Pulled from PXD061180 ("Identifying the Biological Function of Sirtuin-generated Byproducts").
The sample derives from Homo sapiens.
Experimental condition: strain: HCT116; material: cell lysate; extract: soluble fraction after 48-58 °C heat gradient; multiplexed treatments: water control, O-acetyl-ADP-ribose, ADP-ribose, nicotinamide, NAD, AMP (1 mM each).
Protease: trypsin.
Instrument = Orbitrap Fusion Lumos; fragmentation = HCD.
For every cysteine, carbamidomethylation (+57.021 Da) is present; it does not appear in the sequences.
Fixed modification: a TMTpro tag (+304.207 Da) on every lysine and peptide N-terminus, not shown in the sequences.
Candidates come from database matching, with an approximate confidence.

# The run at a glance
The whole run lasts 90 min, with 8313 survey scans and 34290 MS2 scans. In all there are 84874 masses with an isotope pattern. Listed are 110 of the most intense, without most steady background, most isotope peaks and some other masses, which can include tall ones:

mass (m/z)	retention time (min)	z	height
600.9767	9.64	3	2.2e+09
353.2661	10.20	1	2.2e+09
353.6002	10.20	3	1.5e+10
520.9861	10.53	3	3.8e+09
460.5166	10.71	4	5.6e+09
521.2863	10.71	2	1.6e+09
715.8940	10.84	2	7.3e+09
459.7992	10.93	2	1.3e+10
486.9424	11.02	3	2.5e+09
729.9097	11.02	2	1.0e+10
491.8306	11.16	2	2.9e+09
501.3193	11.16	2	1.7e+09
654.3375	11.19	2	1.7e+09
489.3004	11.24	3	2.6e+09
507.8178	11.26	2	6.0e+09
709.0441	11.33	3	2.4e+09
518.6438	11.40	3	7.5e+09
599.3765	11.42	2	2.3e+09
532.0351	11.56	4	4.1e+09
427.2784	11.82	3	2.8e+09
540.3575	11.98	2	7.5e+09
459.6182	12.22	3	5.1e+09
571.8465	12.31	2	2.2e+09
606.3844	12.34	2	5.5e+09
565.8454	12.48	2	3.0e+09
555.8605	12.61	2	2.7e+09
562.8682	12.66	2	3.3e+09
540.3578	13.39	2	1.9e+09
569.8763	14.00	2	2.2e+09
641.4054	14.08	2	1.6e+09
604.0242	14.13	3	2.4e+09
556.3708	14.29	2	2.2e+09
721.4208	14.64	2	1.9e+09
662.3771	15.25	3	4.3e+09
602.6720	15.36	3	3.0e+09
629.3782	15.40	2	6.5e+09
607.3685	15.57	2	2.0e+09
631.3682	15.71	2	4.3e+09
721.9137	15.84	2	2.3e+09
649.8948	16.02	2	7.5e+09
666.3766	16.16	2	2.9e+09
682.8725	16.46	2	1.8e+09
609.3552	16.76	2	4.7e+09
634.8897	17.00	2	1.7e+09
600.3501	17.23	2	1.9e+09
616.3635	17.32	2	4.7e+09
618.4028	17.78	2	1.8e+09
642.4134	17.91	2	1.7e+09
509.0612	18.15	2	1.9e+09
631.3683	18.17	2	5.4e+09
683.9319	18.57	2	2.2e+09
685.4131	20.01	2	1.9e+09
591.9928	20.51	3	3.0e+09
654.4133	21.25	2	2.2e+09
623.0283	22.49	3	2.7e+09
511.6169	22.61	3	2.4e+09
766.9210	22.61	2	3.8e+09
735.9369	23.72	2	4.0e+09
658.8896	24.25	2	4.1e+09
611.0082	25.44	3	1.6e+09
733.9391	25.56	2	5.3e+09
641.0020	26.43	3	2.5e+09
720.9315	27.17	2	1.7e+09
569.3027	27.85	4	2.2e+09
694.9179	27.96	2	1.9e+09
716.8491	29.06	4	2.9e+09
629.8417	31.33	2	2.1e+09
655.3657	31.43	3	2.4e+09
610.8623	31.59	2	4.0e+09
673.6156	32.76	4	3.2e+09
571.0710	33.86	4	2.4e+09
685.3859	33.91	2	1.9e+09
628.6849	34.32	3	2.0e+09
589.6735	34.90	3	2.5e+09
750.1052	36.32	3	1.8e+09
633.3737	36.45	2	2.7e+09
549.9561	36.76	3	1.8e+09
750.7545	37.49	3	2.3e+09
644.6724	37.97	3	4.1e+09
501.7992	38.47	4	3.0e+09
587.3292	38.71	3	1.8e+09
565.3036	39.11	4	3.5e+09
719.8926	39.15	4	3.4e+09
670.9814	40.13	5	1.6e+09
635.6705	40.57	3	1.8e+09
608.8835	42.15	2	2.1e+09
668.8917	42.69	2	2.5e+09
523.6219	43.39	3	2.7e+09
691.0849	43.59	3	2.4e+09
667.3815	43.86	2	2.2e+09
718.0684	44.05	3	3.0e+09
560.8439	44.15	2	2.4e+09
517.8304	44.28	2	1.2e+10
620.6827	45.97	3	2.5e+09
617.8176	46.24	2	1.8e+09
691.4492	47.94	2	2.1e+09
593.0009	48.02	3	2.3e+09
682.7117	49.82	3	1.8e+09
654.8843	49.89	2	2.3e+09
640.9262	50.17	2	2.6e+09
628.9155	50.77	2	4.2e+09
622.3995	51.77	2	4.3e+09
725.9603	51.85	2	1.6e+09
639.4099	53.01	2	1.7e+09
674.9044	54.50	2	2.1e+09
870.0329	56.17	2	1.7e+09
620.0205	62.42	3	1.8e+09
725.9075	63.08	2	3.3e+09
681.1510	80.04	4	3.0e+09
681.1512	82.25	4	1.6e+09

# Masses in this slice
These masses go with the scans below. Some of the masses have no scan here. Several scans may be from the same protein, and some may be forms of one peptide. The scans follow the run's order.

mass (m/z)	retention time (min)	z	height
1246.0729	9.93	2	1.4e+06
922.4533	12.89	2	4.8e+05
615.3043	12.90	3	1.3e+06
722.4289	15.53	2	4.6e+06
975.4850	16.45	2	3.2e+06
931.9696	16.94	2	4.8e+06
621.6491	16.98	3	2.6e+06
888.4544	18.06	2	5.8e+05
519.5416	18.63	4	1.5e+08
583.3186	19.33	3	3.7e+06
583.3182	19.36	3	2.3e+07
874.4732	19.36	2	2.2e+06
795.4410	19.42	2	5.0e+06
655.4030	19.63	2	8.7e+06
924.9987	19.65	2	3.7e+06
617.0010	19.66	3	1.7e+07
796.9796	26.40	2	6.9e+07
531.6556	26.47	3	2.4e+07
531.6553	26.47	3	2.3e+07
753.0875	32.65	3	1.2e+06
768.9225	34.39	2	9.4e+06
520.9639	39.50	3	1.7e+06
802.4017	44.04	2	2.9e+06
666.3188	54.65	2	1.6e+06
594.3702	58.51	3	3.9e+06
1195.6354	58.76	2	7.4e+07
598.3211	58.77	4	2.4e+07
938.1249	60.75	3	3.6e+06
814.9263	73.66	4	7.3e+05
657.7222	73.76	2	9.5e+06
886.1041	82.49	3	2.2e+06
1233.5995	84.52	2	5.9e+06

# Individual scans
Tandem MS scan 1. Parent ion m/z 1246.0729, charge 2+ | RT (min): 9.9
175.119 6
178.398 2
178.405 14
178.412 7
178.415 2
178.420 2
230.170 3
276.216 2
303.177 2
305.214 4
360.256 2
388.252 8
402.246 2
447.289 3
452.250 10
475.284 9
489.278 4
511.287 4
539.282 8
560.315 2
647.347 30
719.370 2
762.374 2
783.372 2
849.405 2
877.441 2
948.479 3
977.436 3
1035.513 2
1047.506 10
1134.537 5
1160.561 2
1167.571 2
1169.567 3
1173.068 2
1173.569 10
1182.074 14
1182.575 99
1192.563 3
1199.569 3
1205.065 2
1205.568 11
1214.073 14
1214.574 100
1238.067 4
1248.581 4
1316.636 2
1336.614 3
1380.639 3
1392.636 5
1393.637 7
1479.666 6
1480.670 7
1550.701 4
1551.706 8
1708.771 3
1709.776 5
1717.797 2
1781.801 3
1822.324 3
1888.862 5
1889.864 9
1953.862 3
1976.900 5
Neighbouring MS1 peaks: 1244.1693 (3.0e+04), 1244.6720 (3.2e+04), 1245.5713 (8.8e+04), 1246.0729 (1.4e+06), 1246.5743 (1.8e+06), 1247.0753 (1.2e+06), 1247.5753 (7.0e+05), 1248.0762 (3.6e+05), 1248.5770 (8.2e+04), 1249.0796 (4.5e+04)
Peak identities:
175.119 y1
303.177 y2
402.246 y3
489.278 y4
560.315 y5
647.347 y6
762.374 y7
849.405 y8
1047.506 y10
1134.537 y11
1248.581 y12
1392.636 y14
1479.666 y15
1550.701 y16
1708.771 y18
452.250 b1
539.282 b2
783.372 b4
1888.862 y20-CH4SO
475.284 b2-CH4SO
719.370 b4-CH4SO
877.441 b6-CH4SO
948.479 b7-CH4SO
1035.513 b8-CH4SO
1380.639 b12-CH4SO
511.287 a2
1214.073 precursor-CH4SO^2
305.214 cleaved tag
1393.637 y14 M+1
1480.670 y15 M+1
1709.776 y18 M+1
1889.864 y20-CH4SO M+1
Leading candidate: M[Oxidation]SPM[Oxidation]GTASGSNSPTSDSASVQR, 99%

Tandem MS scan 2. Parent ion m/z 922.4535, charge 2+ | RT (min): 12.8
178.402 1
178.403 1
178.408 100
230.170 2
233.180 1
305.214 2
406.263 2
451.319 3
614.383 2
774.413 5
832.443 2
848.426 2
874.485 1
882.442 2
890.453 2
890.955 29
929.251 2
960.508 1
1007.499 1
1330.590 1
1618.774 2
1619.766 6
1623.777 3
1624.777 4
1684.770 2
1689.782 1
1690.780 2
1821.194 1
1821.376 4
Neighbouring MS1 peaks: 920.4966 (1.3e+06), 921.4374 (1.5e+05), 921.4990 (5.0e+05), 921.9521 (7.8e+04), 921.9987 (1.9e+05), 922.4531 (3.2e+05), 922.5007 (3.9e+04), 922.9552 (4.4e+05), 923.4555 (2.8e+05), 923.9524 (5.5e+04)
Peak identities:
451.319 y1
614.383 y2
774.413 y3
960.508 y5
406.263 b1
890.453 precursor-CH4SO^2
305.214 cleaved tag
Leading candidate: TNGM[Oxidation]CSVCYK, 90%

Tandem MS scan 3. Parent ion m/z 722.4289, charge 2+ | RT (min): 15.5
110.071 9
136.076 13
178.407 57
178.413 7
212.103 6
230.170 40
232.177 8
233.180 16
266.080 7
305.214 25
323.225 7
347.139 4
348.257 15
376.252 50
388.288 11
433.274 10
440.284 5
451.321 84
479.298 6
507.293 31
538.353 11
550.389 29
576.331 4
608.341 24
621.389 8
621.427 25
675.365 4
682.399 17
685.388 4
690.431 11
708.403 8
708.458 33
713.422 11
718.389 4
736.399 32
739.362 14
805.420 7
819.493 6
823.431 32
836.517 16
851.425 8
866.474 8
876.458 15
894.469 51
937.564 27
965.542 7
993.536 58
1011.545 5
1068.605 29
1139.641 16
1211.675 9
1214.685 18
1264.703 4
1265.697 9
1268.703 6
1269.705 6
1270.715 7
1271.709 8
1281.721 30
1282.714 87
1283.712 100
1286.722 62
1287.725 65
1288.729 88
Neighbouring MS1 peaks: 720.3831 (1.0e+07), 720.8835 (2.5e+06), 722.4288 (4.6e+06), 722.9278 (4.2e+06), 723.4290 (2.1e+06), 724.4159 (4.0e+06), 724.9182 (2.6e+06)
Peak identities:
451.321 y1
550.389 y2
621.427 y3
708.458 y4
836.517 y5
937.564 y6
1068.605 y7
376.252 b1
507.293 b2
608.341 b3
736.399 b4
823.431 b5
894.469 b6
993.536 b7
819.493 y5-NH3
718.389 b4-H2O
805.420 b5-H2O
876.458 b6-H2O
348.257 a1
479.298 a2
708.403 a4
866.474 a6
965.542 a7
713.422 precursor-H2O^2
305.214 cleaved tag
Leading candidate: AMTQSAVK, 99%

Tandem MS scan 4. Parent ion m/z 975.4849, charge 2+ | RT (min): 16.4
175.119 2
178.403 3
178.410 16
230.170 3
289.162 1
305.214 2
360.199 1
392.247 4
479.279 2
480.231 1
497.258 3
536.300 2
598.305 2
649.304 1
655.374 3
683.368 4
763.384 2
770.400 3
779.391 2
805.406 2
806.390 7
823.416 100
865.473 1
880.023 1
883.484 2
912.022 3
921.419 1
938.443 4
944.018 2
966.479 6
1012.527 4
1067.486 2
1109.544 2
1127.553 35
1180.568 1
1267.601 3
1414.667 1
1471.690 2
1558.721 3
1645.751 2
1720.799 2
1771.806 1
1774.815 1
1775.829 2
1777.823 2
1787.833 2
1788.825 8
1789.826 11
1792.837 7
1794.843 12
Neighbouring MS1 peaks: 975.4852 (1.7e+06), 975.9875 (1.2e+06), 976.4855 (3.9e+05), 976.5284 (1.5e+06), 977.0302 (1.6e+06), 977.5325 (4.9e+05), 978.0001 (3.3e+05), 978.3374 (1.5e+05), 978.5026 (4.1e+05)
Peak identities:
175.119 y1
289.162 y2
360.199 y3
497.258 y4
598.305 y5
823.416 y7
938.443 y8
1067.486 y9
1180.568 y10
1267.601 y11
1414.667 y12
1471.690 y13
1558.721 y14
392.247 b1
479.279 b2
536.300 b3
683.368 b4
770.400 b5
883.484 b6
1012.527 b7
1127.553 b8
480.231 y4-NH3
805.406 y7-H2O
806.390 y7-NH3
921.419 y8-NH3
865.473 b6-H2O
1109.544 b8-H2O
655.374 a4
966.479 precursor-H2O^2
649.304 int(PQTHAN)
305.214 cleaved tag
Leading candidate: SSGFSLEDPQTHANR, 99%

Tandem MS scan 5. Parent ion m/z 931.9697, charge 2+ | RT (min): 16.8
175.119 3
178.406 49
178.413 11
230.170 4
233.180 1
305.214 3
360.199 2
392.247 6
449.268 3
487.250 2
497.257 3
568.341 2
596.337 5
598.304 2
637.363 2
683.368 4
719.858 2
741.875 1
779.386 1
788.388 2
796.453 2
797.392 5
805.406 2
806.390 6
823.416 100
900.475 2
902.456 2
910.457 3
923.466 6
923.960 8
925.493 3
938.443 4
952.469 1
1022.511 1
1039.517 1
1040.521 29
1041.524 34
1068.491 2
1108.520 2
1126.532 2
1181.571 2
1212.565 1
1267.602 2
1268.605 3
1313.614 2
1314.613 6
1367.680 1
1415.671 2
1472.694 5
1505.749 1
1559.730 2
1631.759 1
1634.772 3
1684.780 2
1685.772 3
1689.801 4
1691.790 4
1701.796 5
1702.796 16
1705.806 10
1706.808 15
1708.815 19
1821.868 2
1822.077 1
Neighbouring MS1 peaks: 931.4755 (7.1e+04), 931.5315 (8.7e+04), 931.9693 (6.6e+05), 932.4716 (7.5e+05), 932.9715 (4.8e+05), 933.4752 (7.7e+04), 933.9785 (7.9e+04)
Compared with scan 4, this peptide measures about 87.03 Da lighter. Shared peaks include scan 4's b1, y1, y3, y4, y5, y7, y8 and y11. Shifted by that mass: scan 4's b3 to 449.268 (b2 here), b4 to 596.337 (b3 here), b5 to 683.368 (b4 here), b6 to 796.453 (b5 here), b7 to 925.493 (b6 here).
Peak identities:
175.119 y1
360.199 y3
497.257 y4
598.304 y5
823.416 y7
938.443 y8
1267.602 y11
392.247 b1
449.268 b2
596.337 b3
683.368 b4
796.453 b5
925.493 b6
1040.521 b7
805.406 y7-H2O
806.390 y7-NH3
1022.511 b7-H2O
568.341 a3
305.214 cleaved tag
1041.524 b7 M+1
Leading candidate: SGFSLEDPQTHANR, 99%

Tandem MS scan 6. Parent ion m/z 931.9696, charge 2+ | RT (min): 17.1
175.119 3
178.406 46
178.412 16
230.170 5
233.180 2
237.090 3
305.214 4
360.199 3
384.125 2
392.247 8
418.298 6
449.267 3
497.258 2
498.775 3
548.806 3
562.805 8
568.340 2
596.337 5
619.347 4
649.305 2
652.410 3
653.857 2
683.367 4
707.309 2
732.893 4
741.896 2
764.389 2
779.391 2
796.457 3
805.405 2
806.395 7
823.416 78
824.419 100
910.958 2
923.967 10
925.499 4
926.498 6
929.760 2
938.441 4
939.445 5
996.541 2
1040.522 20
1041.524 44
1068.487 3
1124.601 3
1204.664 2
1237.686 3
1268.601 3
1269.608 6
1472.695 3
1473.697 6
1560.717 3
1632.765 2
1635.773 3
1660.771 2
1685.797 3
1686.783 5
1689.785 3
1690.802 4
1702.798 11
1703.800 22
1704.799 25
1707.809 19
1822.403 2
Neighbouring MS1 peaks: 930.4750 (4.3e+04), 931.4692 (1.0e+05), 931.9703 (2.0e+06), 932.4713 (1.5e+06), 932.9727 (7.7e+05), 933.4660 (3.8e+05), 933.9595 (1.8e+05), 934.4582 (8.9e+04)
The same precursor as scan 5 and at about the same time. Shared peaks include that scan's b5, b6, b7, y1, y3, y4, y7 and y8.
Peak identities:
175.119 y1
360.199 y3
497.258 y4
823.416 y7
938.441 y8
392.247 b1
449.267 b2
596.337 b3
683.367 b4
796.457 b5
925.499 b6
1040.522 b7
805.405 y7-H2O
806.395 y7-NH3
568.340 a3
649.305 int(PQTHAN)
305.214 cleaved tag
Leading candidate: SGFSLEDPQTHANR, 99%

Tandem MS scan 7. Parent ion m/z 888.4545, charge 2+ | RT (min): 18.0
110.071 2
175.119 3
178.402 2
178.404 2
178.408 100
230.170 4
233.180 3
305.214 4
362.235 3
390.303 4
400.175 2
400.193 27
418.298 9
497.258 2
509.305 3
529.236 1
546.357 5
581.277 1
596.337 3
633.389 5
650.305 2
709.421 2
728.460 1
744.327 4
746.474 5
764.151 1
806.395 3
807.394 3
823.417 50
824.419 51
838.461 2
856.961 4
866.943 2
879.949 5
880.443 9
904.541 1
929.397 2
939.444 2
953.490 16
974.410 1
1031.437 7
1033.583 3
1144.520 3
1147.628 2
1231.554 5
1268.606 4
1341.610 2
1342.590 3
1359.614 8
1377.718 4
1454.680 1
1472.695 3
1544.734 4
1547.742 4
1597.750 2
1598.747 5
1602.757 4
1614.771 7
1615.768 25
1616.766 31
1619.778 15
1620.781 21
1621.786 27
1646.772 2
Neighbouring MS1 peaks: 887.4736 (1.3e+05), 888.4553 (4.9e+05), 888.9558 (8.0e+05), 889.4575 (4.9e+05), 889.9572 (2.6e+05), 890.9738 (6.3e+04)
Relative to scan 6, the neutral mass is about 87.03 Da lighter. The peaks in common include that scan's y1, y4 and y7. Shifted by that mass: scan 6's b2 to 362.235 (b1 here), b3 to 509.305 (b2 here), b4 to 596.337 (b3 here), b5 to 709.421 (b4 here), b6 to 838.461 (b5 here).
Peak identities:
175.119 y1
497.258 y4
823.417 y7
362.235 b1
509.305 b2
596.337 b3
709.421 b4
838.461 b5
953.490 b6
581.277 y5-NH3
806.395 y7-NH3
110.071 immonium H
305.214 cleaved tag
807.394 y7-NH3 M+1
824.419 y7 M+1
Leading candidate: GFSLEDPQTHANR, 99%

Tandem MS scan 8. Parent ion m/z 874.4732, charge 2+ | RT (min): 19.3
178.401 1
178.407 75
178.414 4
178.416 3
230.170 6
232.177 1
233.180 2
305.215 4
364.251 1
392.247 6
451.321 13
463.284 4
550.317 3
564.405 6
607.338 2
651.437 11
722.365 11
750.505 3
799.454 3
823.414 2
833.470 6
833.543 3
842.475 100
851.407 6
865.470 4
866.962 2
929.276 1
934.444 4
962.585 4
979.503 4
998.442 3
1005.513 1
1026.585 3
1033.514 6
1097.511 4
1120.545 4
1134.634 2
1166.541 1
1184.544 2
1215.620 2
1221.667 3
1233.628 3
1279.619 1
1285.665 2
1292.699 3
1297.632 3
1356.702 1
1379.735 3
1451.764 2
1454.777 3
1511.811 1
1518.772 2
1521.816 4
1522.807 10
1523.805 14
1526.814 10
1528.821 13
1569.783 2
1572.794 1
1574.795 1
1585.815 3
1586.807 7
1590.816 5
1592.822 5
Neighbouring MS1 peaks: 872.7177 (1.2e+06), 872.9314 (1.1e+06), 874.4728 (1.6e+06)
Peak identities:
451.321 y1
564.405 y2
651.437 y3
750.505 y4
1026.585 y6
1285.665 y9
1356.702 y10
392.247 b1
463.284 b2
550.317 b3
607.338 b4
722.365 b5
851.407 b6
998.442 b7
1097.511 b8
1184.544 b9
1297.632 b10
833.543 y5-CH4SO
962.585 y6-CH4SO
1134.634 y8-CH4SO
1221.667 y9-CH4SO
1292.699 y10-CH4SO
934.444 b7-CH4SO
1033.514 b8-CH4SO
1120.545 b9-CH4SO
1166.541 b9-H2O
1233.628 b10-CH4SO
1279.619 b10-H2O
364.251 a1
823.414 a6
842.475 precursor-CH4SO^2
865.470 precursor-H2O^2
305.215 cleaved tag
Leading candidate: SASGDEM[Oxidation]VSLK, 99%

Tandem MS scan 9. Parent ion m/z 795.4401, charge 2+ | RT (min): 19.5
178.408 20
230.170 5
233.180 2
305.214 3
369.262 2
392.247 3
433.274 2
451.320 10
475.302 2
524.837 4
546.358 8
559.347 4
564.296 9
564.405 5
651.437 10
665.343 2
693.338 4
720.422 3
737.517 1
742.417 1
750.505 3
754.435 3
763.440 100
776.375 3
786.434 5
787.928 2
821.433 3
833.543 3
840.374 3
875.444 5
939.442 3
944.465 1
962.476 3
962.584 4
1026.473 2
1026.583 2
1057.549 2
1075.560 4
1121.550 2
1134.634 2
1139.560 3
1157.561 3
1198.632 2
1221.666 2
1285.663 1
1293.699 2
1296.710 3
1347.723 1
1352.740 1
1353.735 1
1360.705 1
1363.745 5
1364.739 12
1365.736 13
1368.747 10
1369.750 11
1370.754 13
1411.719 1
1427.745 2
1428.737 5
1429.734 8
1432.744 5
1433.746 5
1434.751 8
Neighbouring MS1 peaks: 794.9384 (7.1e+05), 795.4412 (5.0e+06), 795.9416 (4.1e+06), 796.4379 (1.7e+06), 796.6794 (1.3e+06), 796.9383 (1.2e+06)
Against scan 8, this peptide measures about 158.07 Da lighter. Recurring here: that scan's b1, y1, y2, y3, y4 and y6. Shifted by that mass: scan 8's b5 to 564.296 (b3 here), b6 to 693.338 (b4 here), b7 to 840.374 (b5 here), b8 to 939.442 (b6 here), b9 to 1026.473 (b7 here).
Peak identities:
451.320 y1
564.405 y2
651.437 y3
750.505 y4
1026.583 y6
1198.632 y8
392.247 b1
564.296 b3
693.338 b4
840.374 b5
939.442 b6
1026.473 b7
1139.560 b8
833.543 y5-CH4SO
962.584 y6-CH4SO
1134.634 y8-CH4SO
776.375 b5-CH4SO
875.444 b6-CH4SO
962.476 b7-CH4SO
1075.560 b8-CH4SO
1121.550 b8-H2O
665.343 a4
763.440 precursor-CH4SO^2
786.434 precursor-H2O^2
305.214 cleaved tag
Leading candidate: SGDEM[Oxidation]VSLK, 99%

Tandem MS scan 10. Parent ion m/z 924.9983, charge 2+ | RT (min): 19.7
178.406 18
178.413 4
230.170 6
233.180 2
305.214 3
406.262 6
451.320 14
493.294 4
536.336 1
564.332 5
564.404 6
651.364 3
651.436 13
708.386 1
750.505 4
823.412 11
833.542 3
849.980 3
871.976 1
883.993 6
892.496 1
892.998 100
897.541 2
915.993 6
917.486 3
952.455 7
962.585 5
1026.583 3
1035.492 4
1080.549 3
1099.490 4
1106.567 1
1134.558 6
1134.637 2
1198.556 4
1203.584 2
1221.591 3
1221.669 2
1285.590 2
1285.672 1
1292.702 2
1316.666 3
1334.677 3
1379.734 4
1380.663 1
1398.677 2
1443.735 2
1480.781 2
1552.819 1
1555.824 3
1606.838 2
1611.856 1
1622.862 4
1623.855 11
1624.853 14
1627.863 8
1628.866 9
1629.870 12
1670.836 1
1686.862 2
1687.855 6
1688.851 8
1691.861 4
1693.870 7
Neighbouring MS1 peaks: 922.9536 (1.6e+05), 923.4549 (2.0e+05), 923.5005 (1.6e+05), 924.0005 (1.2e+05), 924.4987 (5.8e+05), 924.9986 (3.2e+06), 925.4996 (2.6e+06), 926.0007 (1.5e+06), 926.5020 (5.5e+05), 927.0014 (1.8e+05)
Against scan 8, this peptide measures about 101.05 Da heavier. Shared peaks include scan 8's y1, y2, y3, y4, y6 and y9. Moved by the same mass: that scan's b1 to 493.294 (b2 here), b2 to 564.332 (b3 here), b3 to 651.364 (b4 here), b4 to 708.386 (b5 here), b5 to 823.412 (b6 here).
Peak identities:
451.320 y1
564.404 y2
651.436 y3
750.505 y4
897.541 y5
1026.583 y6
1285.672 y9
1443.735 y11
406.262 b1
493.294 b2
564.332 b3
651.364 b4
708.386 b5
823.412 b6
952.455 b7
1099.490 b8
1198.556 b9
1285.590 b10
1398.677 b11
833.542 y5-CH4SO
962.585 y6-CH4SO
1134.637 y8-CH4SO
1221.669 y9-CH4SO
1292.702 y10-CH4SO
1379.734 y11-CH4SO
1035.492 b8-CH4SO
1134.558 b9-CH4SO
1221.591 b10-CH4SO
1334.677 b11-CH4SO
1380.663 b11-H2O
536.336 a3
892.998 precursor-CH4SO^2
915.993 precursor-H2O^2
305.214 cleaved tag
Leading candidate: TSASGDEM[Oxidation]VSLK, 99%

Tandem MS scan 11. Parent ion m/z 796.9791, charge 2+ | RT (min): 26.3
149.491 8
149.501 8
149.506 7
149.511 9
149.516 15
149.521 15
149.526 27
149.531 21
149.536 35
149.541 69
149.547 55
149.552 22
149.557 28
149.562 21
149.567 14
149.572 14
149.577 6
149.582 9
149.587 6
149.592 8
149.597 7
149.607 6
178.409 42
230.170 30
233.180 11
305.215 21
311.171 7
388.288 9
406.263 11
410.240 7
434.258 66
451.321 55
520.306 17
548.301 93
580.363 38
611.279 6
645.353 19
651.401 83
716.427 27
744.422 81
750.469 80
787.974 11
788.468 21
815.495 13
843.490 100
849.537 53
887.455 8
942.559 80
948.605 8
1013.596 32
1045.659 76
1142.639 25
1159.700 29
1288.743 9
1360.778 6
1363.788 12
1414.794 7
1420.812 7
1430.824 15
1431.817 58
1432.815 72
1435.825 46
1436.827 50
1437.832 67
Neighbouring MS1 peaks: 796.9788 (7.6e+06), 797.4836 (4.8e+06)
Peak identities:
451.321 y1
580.363 y2
651.401 y3
750.469 y4
849.537 y5
948.605 y6
1045.659 y7
1159.700 y8
434.258 b1
548.301 b2
645.353 b3
744.422 b4
843.490 b5
942.559 b6
1013.596 b7
1142.639 b8
406.263 a1
520.306 a2
716.427 a4
815.495 a5
787.974 precursor-H2O^2
788.468 precursor-NH3^2
311.171 int(NPV)
410.240 int(NPVV)
305.215 cleaved tag
Leading candidate: ENPVVVAEK, 99%

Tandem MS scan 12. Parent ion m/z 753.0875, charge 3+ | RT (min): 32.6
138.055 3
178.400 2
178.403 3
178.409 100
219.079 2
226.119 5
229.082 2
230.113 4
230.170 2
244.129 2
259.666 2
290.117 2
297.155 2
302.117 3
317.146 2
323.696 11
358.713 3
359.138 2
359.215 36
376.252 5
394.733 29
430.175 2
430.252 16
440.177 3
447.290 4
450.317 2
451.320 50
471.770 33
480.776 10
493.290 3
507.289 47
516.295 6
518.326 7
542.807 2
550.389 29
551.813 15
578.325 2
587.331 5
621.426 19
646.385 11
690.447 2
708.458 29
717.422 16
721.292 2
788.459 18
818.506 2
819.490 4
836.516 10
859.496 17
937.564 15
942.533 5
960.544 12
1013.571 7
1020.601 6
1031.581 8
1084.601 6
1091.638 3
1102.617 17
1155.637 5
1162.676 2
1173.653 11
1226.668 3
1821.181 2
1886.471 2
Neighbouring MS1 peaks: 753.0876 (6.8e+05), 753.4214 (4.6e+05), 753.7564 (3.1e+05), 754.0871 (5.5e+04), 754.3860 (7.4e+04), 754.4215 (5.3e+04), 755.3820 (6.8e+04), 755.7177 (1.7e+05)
Against scan 3, this peptide measures about 813.40 Da heavier. Recurring here: scan 3's b1, y1, y2, y3, y4, y5 and y6.
Peak identities:
451.320 y1
550.389 y2
621.426 y3
708.458 y4
836.516 y5
937.564 y6
1084.601 y7
542.807 y7^2
1155.637 y8
578.325 y8^2
1226.668 y9
376.252 b1
447.290 b2
518.326 b3
646.385 b4
717.422 b5
788.459 b6
859.496 b7
960.544 b8
1031.581 b9
1102.617 b10
1173.653 b11
690.447 y4-H2O
818.506 y5-H2O
819.490 y5-NH3
1020.601 y7-CH4SO
1091.638 y8-CH4SO
1162.676 y9-CH4SO
942.533 b8-H2O
1013.571 b9-H2O
219.079 int(AM[Oxidation])
226.119 int(AAT-H2O)
230.113 int(TQ)
244.129 int(AAT)
290.117 int(AAM[Oxidation])
317.146 int(TQS)
Leading candidate: AAAQAAATAAAM[Oxidation]TQSAVK, 99%

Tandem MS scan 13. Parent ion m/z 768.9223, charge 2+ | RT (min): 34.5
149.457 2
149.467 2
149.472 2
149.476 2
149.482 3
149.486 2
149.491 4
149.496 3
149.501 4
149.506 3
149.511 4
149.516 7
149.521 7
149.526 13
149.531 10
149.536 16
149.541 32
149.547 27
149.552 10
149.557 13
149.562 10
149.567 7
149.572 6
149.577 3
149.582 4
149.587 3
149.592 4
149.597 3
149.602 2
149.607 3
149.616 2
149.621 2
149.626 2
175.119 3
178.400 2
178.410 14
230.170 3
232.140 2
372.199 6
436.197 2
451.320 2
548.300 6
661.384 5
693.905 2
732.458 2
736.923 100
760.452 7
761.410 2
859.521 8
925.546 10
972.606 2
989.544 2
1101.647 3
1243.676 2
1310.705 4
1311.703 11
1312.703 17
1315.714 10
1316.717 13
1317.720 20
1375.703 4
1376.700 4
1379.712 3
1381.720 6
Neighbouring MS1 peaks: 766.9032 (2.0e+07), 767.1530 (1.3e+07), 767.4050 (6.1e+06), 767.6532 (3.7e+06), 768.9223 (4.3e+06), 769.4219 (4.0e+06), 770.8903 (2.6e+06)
Peak identities:
175.119 y1
232.140 y2
436.197 y4
989.544 y9
548.300 b3
661.384 b4
760.452 b5
859.521 b6
972.606 b7
1101.647 b8
372.199 y4-CH4SO
925.546 y9-CH4SO
732.458 a5
736.923 precursor-CH4SO^2
Leading candidate: GADLVVIEGM[Oxidation]GR, 90%

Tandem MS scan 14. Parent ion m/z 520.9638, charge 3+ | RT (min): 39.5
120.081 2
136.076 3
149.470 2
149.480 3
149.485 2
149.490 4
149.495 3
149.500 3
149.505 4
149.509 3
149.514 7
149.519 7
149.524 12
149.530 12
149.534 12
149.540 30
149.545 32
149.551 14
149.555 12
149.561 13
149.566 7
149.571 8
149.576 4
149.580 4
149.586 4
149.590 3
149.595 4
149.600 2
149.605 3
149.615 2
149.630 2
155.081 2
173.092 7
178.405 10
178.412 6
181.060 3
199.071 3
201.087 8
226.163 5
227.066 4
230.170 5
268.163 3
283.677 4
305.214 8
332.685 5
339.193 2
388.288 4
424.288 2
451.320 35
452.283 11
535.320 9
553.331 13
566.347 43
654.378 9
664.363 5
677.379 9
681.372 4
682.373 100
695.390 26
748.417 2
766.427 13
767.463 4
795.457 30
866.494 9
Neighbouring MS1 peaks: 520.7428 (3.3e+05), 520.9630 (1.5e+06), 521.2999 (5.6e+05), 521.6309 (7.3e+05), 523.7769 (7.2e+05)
Peak identities:
451.320 y1
226.163 y1^2
566.347 y2
283.677 y2^2
695.390 y3
766.427 y4
452.283 b1
553.331 b2
682.373 b3
795.457 b4
866.494 b5
677.379 y3-H2O
339.193 y3-H2O^2
748.417 y4-H2O
535.320 b2-H2O
664.363 b3-H2O
424.288 a1
654.378 a3
767.463 a4
173.092 int(AE-CO)
201.087 int(AE)
120.081 immonium F
305.214 cleaved tag
Leading candidate: FTELAEDK, 99%

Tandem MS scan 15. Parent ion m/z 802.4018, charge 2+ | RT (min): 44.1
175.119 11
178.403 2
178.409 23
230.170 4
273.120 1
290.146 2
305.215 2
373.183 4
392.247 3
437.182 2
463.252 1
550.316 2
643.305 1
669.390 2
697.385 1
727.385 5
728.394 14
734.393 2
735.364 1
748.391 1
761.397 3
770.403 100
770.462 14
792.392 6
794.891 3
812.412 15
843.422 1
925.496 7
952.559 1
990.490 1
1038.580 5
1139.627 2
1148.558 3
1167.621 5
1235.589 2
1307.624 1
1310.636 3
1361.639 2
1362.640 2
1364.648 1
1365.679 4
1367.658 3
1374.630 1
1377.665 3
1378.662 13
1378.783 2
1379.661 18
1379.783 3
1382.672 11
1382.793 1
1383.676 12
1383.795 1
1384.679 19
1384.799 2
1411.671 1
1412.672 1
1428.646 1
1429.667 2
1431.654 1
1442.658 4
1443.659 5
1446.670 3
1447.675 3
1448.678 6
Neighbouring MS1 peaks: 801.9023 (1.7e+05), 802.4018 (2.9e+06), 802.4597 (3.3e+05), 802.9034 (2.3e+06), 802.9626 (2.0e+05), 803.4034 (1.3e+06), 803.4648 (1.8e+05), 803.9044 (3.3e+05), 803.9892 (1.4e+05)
Peak identities:
175.119 y1
290.146 y2
437.182 y3
792.392 y6
392.247 b1
550.316 b3
697.385 b4
812.412 b5
925.496 b6
1038.580 b7
1167.621 b8
273.120 y2-NH3
373.183 y3-CH4SO
728.394 y6-CH4SO
843.422 y7-CH4SO
990.490 y8-CH4SO
1148.558 y10-CH4SO
1365.679 b10-CH4SO
1411.671 b10-H2O
669.390 a4
1139.627 a8
770.403 precursor-CH4SO^2
305.215 cleaved tag
1412.672 b10-H2O M+1
Leading candidate: SGTFDLLEM[Oxidation]DR, 99%

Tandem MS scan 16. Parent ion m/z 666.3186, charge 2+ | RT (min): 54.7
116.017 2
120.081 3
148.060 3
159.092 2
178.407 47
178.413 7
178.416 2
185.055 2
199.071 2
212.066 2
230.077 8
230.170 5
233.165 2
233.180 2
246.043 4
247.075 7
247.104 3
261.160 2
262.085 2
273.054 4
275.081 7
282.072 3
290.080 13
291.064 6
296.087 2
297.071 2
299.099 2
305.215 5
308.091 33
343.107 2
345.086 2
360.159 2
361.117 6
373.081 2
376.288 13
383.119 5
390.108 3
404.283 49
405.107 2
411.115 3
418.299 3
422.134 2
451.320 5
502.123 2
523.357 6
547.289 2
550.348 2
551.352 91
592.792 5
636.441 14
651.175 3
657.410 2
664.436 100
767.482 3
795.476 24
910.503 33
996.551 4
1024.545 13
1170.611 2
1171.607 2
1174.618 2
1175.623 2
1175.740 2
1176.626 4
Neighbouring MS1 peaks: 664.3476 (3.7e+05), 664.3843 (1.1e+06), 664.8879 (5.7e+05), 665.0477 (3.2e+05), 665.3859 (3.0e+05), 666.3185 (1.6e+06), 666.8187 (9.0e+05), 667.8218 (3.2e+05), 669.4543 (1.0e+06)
Peak identities:
148.060 y1
308.091 y2
422.134 y3
404.283 b1
551.352 b2
664.436 b3
795.476 b4
910.503 b5
1024.545 b6
290.080 y2-H2O
405.107 y3-NH3
651.175 y5-NH3
376.288 a1
523.357 a2
636.441 a3
767.482 a4
996.551 a6
230.077 int(DN)
233.165 int(FI-CO)
247.075 int(MD)
261.160 int(FI)
275.081 int(NC)
360.159 int(IMD)
361.117 int(MDN)
390.108 int(DNC)
120.081 immonium F
305.215 cleaved tag
Leading candidate: VFIMDNCE, 99%

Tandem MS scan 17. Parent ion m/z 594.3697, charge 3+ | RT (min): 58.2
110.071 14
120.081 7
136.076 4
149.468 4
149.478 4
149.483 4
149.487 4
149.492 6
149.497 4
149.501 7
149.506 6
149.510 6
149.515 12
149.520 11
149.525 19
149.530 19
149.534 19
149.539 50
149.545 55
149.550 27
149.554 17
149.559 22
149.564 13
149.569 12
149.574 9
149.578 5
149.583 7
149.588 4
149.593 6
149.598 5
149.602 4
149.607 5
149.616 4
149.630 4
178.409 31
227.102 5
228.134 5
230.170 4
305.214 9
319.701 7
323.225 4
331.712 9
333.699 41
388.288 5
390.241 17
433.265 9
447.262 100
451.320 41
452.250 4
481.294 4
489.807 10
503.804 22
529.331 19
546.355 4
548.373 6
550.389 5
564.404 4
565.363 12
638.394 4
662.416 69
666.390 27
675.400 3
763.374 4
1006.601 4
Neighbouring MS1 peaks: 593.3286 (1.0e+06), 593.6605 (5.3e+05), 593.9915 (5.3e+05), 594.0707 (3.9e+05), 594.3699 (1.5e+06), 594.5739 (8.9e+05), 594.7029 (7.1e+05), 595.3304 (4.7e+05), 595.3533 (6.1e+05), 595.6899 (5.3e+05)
Peak identities:
451.320 y1
565.363 y2
662.416 y3
331.712 y3^2
529.331 b2
666.390 b3
333.699 b3^2
390.241 b4^2
447.262 b5^2
1006.601 b6
503.804 b6^2
638.394 a3
228.134 int(IN)
110.071 immonium H
305.214 cleaved tag
Leading candidate: E[Dehydrated]LHINLIPNK, 90%

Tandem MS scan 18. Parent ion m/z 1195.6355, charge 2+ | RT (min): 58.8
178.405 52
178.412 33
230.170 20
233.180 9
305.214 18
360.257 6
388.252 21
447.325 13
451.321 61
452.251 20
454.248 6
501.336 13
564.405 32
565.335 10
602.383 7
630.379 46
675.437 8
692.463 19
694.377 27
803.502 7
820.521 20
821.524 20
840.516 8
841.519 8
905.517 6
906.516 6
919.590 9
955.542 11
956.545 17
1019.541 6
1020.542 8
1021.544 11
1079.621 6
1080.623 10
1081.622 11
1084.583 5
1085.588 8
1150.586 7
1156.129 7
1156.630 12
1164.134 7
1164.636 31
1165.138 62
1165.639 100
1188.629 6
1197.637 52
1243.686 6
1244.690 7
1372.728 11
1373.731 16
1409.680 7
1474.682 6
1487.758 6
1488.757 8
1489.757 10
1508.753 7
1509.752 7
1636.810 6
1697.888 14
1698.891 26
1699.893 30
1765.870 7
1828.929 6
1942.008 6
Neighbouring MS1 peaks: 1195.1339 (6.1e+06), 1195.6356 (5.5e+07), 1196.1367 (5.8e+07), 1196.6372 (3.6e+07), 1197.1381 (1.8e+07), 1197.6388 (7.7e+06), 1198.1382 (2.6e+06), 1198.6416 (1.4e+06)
Peak identities:
451.321 y1
564.405 y2
692.463 y3
820.521 y4
919.590 y5
1079.621 y6
452.251 b1
565.335 b2
694.377 b3
1019.541 b6
675.437 y3-NH3
803.502 y4-NH3
501.336 b2-CH4SO
630.379 b3-CH4SO
840.516 b5-CH4SO
955.542 b6-CH4SO
1084.583 b7-CH4SO
305.214 cleaved tag
821.524 y4 M+1
841.519 b5-CH4SO M+1
Leading candidate: M[Oxidation]IEPIDEYCVQQLK, 99%

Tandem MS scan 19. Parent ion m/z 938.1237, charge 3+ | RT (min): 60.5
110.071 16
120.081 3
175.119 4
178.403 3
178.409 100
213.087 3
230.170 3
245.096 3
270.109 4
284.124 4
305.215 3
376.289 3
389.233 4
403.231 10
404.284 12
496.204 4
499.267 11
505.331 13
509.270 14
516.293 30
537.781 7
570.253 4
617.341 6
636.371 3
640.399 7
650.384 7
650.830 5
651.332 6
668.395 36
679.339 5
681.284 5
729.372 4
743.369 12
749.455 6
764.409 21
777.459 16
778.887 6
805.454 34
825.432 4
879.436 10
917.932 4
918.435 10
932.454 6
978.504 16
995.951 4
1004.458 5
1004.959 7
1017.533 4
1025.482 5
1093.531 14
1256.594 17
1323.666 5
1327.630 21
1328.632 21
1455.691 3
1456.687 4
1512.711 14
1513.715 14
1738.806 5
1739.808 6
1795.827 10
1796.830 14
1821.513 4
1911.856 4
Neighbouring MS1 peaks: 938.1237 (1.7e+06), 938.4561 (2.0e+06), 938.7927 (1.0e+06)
Peak identities:
175.119 y1
516.293 y4
617.341 y5
764.409 y6
879.436 y7
978.504 y8
1093.531 y9
1256.594 y10
1327.630 y11
1455.691 y12
1512.711 y13
1738.806 y15
1795.827 y16
1004.458 y18^2
404.284 b1
505.331 b2
668.395 b3
805.454 b4
403.231 b4^2
1017.533 b6
509.270 b6^2
537.781 b7^2
650.830 b9^2
679.339 b10^2
743.369 b11^2
778.887 b12^2
917.932 b14^2
499.267 y4-NH3
995.951 y18-NH3^2
650.384 b3-H2O
376.289 a1
640.399 a3
777.459 a4
932.454 precursor-NH3^3
213.087 int(PD)
270.109 int(PDG)
284.124 int(GPE)
496.204 int(PDGPE)
110.071 immonium H
120.081 immonium F
305.215 cleaved tag
651.332 b9^2 M+1
1004.959 y18^2 M+1
1328.632 y11 M+1
1456.687 y12 M+1
1513.715 y13 M+1
1739.808 y15 M+1
1796.830 y16 M+1
Leading candidate: VTYHPDGPEGQAYDVDFTPPFR, 99%

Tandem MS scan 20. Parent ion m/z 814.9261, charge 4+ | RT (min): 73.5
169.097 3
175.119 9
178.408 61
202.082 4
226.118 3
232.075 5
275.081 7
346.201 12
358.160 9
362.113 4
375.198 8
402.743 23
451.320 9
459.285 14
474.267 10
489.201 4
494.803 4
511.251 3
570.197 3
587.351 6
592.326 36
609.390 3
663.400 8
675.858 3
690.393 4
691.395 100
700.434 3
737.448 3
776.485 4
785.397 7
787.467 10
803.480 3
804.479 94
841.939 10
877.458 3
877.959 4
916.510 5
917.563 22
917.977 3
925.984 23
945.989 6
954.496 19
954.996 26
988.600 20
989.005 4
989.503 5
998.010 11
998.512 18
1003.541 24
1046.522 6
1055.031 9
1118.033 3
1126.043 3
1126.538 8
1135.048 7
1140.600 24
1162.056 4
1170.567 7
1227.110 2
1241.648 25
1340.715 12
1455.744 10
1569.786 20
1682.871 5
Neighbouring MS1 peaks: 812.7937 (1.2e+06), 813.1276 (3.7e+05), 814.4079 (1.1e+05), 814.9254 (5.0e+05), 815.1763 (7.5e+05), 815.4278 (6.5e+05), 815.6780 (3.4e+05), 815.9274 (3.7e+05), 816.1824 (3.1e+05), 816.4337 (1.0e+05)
Peak identities:
175.119 y1
375.198 y3
474.267 y4
587.351 y5
700.434 y6
787.467 y7
916.510 y8
1003.541 y9
1140.600 y10
1241.648 y11
1340.715 y12
1455.744 y13
1569.786 y14
785.397 y14^2
1682.871 y15
841.939 y15^2
877.458 y16^2
925.984 y17^2
954.496 y18^2
998.010 y19^2
1055.031 y20^2
1135.048 y21^2
1170.567 y22^2
1227.110 y23^2
592.326 b3
691.395 b4
804.479 b5
917.563 b6
988.600 b7
945.989 y18-NH3^2
989.005 y19-H2O^2
989.503 y19-NH3^2
1046.522 y20-NH3^2
1126.043 y21-H2O^2
1126.538 y21-NH3^2
1162.056 y22-NH3^2
663.400 a4
776.485 a5
169.097 int(PA)
202.082 int(NS)
226.118 int(GPA)
232.075 int(AC)
275.081 int(CN)
362.113 int(CNS)
511.251 int(PALND)
877.959 y16^2 M+1
954.996 y18^2 M+1
998.512 y19^2 M+1
Leading candidate: GTEVILACNSGPALNDVTHSESLIVAER, 99%

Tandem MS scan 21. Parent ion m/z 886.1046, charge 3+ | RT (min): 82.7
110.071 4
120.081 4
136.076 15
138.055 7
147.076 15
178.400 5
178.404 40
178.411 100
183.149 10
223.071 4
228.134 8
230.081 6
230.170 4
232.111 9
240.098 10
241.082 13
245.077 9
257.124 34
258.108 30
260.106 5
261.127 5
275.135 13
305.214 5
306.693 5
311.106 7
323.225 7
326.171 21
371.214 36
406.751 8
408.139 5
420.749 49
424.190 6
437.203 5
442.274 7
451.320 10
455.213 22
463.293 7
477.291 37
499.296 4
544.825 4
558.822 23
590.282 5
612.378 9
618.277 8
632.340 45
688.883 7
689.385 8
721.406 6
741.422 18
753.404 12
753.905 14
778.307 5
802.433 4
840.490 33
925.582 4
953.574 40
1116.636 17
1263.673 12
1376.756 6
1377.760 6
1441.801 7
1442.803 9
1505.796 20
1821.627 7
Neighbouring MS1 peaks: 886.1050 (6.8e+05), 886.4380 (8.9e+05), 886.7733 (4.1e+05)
Peak identities:
147.076 y1
275.135 y2
442.274 b1
499.296 b2
612.378 b3
306.693 b3^2
741.422 b4
371.214 b4^2
840.490 b5
420.749 b5^2
953.574 b6
477.291 b6^2
1116.636 b7
558.822 b7^2
1263.673 b8
632.340 b8^2
1376.756 b9
688.883 b9^2
1505.796 b10
753.404 b10^2
257.124 y2-H2O
258.108 y2-NH3
1441.801 b10-CH4SO
925.582 a6
228.134 int(VQ)
232.111 int(CV-CO)
245.077 int(DE)
260.106 int(CV)
261.127 int(M[Oxidation]I)
311.106 int(YM[Oxidation])
326.171 int(PID)
408.139 int(DEY)
424.190 int(IYM[Oxidation])
455.213 int(EPID)
618.277 int(PIDEY)
778.307 int(PIDEYC)
110.071 immonium H
136.076 immonium Y
305.214 cleaved tag
689.385 b9^2 M+1
753.905 b10^2 M+1
1377.760 b9 M+1
1442.803 b10-CH4SO M+1
Leading candidate: HGLEVIYM[Oxidation]IEPIDEYCVQQ, 99%

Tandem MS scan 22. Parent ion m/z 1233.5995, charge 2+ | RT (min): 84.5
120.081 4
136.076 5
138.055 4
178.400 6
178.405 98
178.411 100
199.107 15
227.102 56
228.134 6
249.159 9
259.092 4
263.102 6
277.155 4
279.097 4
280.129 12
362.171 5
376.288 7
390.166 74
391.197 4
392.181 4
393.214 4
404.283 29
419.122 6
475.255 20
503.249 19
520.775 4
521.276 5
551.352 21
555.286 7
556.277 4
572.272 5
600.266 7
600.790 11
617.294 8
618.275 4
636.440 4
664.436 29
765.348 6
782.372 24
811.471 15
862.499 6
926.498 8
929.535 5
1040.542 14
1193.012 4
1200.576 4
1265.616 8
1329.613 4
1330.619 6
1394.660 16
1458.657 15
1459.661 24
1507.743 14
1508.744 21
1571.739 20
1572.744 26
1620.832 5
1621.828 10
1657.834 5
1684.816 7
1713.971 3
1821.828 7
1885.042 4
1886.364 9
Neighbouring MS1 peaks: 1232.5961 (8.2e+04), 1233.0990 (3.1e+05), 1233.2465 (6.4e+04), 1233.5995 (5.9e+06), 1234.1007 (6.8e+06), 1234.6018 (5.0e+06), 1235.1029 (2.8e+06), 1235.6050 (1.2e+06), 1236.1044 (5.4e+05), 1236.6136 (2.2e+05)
Relative to scan 16, the neutral mass is about 1134.56 Da heavier. Shared peaks include scan 16's b1, b2 and b3.
Peak identities:
280.129 y2
393.214 y3
556.277 y4
782.372 y6
404.283 b1
551.352 b2
664.436 b3
811.471 b4
926.498 b5
1040.542 b6
1200.576 b7
1329.613 b8
1458.657 b9
1571.739 b10
1684.816 b11
263.102 y2-NH3
765.348 y6-NH3
862.499 b5-CH4SO
1265.616 b8-CH4SO
1394.660 b9-CH4SO
1507.743 b10-CH4SO
1620.832 b11-CH4SO
376.288 a1
636.440 a3
390.166 int(PEY)
391.197 int(YLN)
419.122 int(CEE)
503.249 int(IPEY)
617.294 int(PEYLN)
120.081 immonium F
136.076 immonium Y
1330.619 b8 M+1
1459.661 b9 M+1
1508.744 b10-CH4SO M+1
1572.744 b10 M+1
Leading candidate: VFIM[Oxidation]DNCEELIPEYLNF, 99%

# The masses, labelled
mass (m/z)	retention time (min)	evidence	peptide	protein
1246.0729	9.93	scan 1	M[Oxidation]SPM[Oxidation]GTASGSNSPTSDSASVQR	ZFAND5
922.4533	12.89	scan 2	TNGM[Oxidation]CSVCYK	ZFAND5 (or a close relative)
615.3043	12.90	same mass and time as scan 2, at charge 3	TNGM[Oxidation]CSVCYK	ZFAND5 (or a close relative)
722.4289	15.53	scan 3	AMTQSAVK	MBNL1
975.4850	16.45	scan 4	SSGFSLEDPQTHANR	HSP90AA1
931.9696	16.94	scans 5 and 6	SGFSLEDPQTHANR	HSP90AA1
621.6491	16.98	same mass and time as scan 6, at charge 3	SGFSLEDPQTHANR	HSP90AA1
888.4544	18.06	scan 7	GFSLEDPQTHANR	HSP90AA1
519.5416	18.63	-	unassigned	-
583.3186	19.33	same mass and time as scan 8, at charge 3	SASGDEM[Oxidation]VSLK	HSP90AA1
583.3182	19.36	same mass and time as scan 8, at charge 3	SASGDEM[Oxidation]VSLK	HSP90AA1
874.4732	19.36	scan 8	SASGDEM[Oxidation]VSLK	HSP90AA1
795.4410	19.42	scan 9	SGDEM[Oxidation]VSLK	HSP90AA1
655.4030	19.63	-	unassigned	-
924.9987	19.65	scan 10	TSASGDEM[Oxidation]VSLK	HSP90AA1
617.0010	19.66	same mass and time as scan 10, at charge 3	TSASGDEM[Oxidation]VSLK	HSP90AA1
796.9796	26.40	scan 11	ENPVVVAEK	ZFAND5
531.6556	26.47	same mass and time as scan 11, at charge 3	ENPVVVAEK	ZFAND5
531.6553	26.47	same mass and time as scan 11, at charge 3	ENPVVVAEK	ZFAND5
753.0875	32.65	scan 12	AAAQAAATAAAM[Oxidation]TQSAVK	MBNL1
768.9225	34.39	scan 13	GADLVVIEGM[Oxidation]GR	PANK4
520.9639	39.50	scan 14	FTELAEDK	HSP90AA1
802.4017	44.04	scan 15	SGTFDLLEM[Oxidation]DR	PANK4
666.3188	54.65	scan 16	VFIMDNCE	HSP90AA1
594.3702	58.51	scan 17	E[Dehydrated]LHINLIPNK	HSP90AA1 (or a close relative)
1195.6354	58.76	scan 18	M[Oxidation]IEPIDEYCVQQLK	HSP90AA1
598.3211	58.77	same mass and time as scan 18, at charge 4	M[Oxidation]IEPIDEYCVQQLK	HSP90AA1
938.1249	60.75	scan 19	VTYHPDGPEGQAYDVDFTPPFR	KARS1
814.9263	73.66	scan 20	GTEVILACNSGPALNDVTHSESLIVAER	PANK4
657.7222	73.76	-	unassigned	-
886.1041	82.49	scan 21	HGLEVIYM[Oxidation]IEPIDEYCVQQ	HSP90AA1
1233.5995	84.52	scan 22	VFIM[Oxidation]DNCEELIPEYLNF	HSP90AA1

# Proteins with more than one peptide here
- Scans 1, 2 and 11: 3 peptides of AN1-type zinc finger protein 5 (ZFAND5, O76080). These scans cover residues 26-35, 47-68 and 201-209 of its 213 residues. 1 of the peptides could also come from a close relative.
- Scans 3 and 12: 2 peptides of Muscleblind-like protein 1 (MBNL1, Q9NR56). These scans cover residues 258-275 of its 388 residues.
- Scans 4, 5, 6, 7, 8, 9, 10, 14, 16, 17, 18, 21 and 22: 12 peptides of Heat shock protein HSP 90-alpha (HSP90AA1, P07900). These scans cover residues 75-84, 368-384, 424-431, 467-478, 514-534 and 673-687 of its 732 residues. 1 of the peptides could also come from a close relative.
- Scans 13, 15 and 20: 3 peptides of 4'-phosphopantetheine phosphatase (PANK4, Q9NVE7). These scans cover residues 404-414, 644-671 and 717-728 of its 773 residues.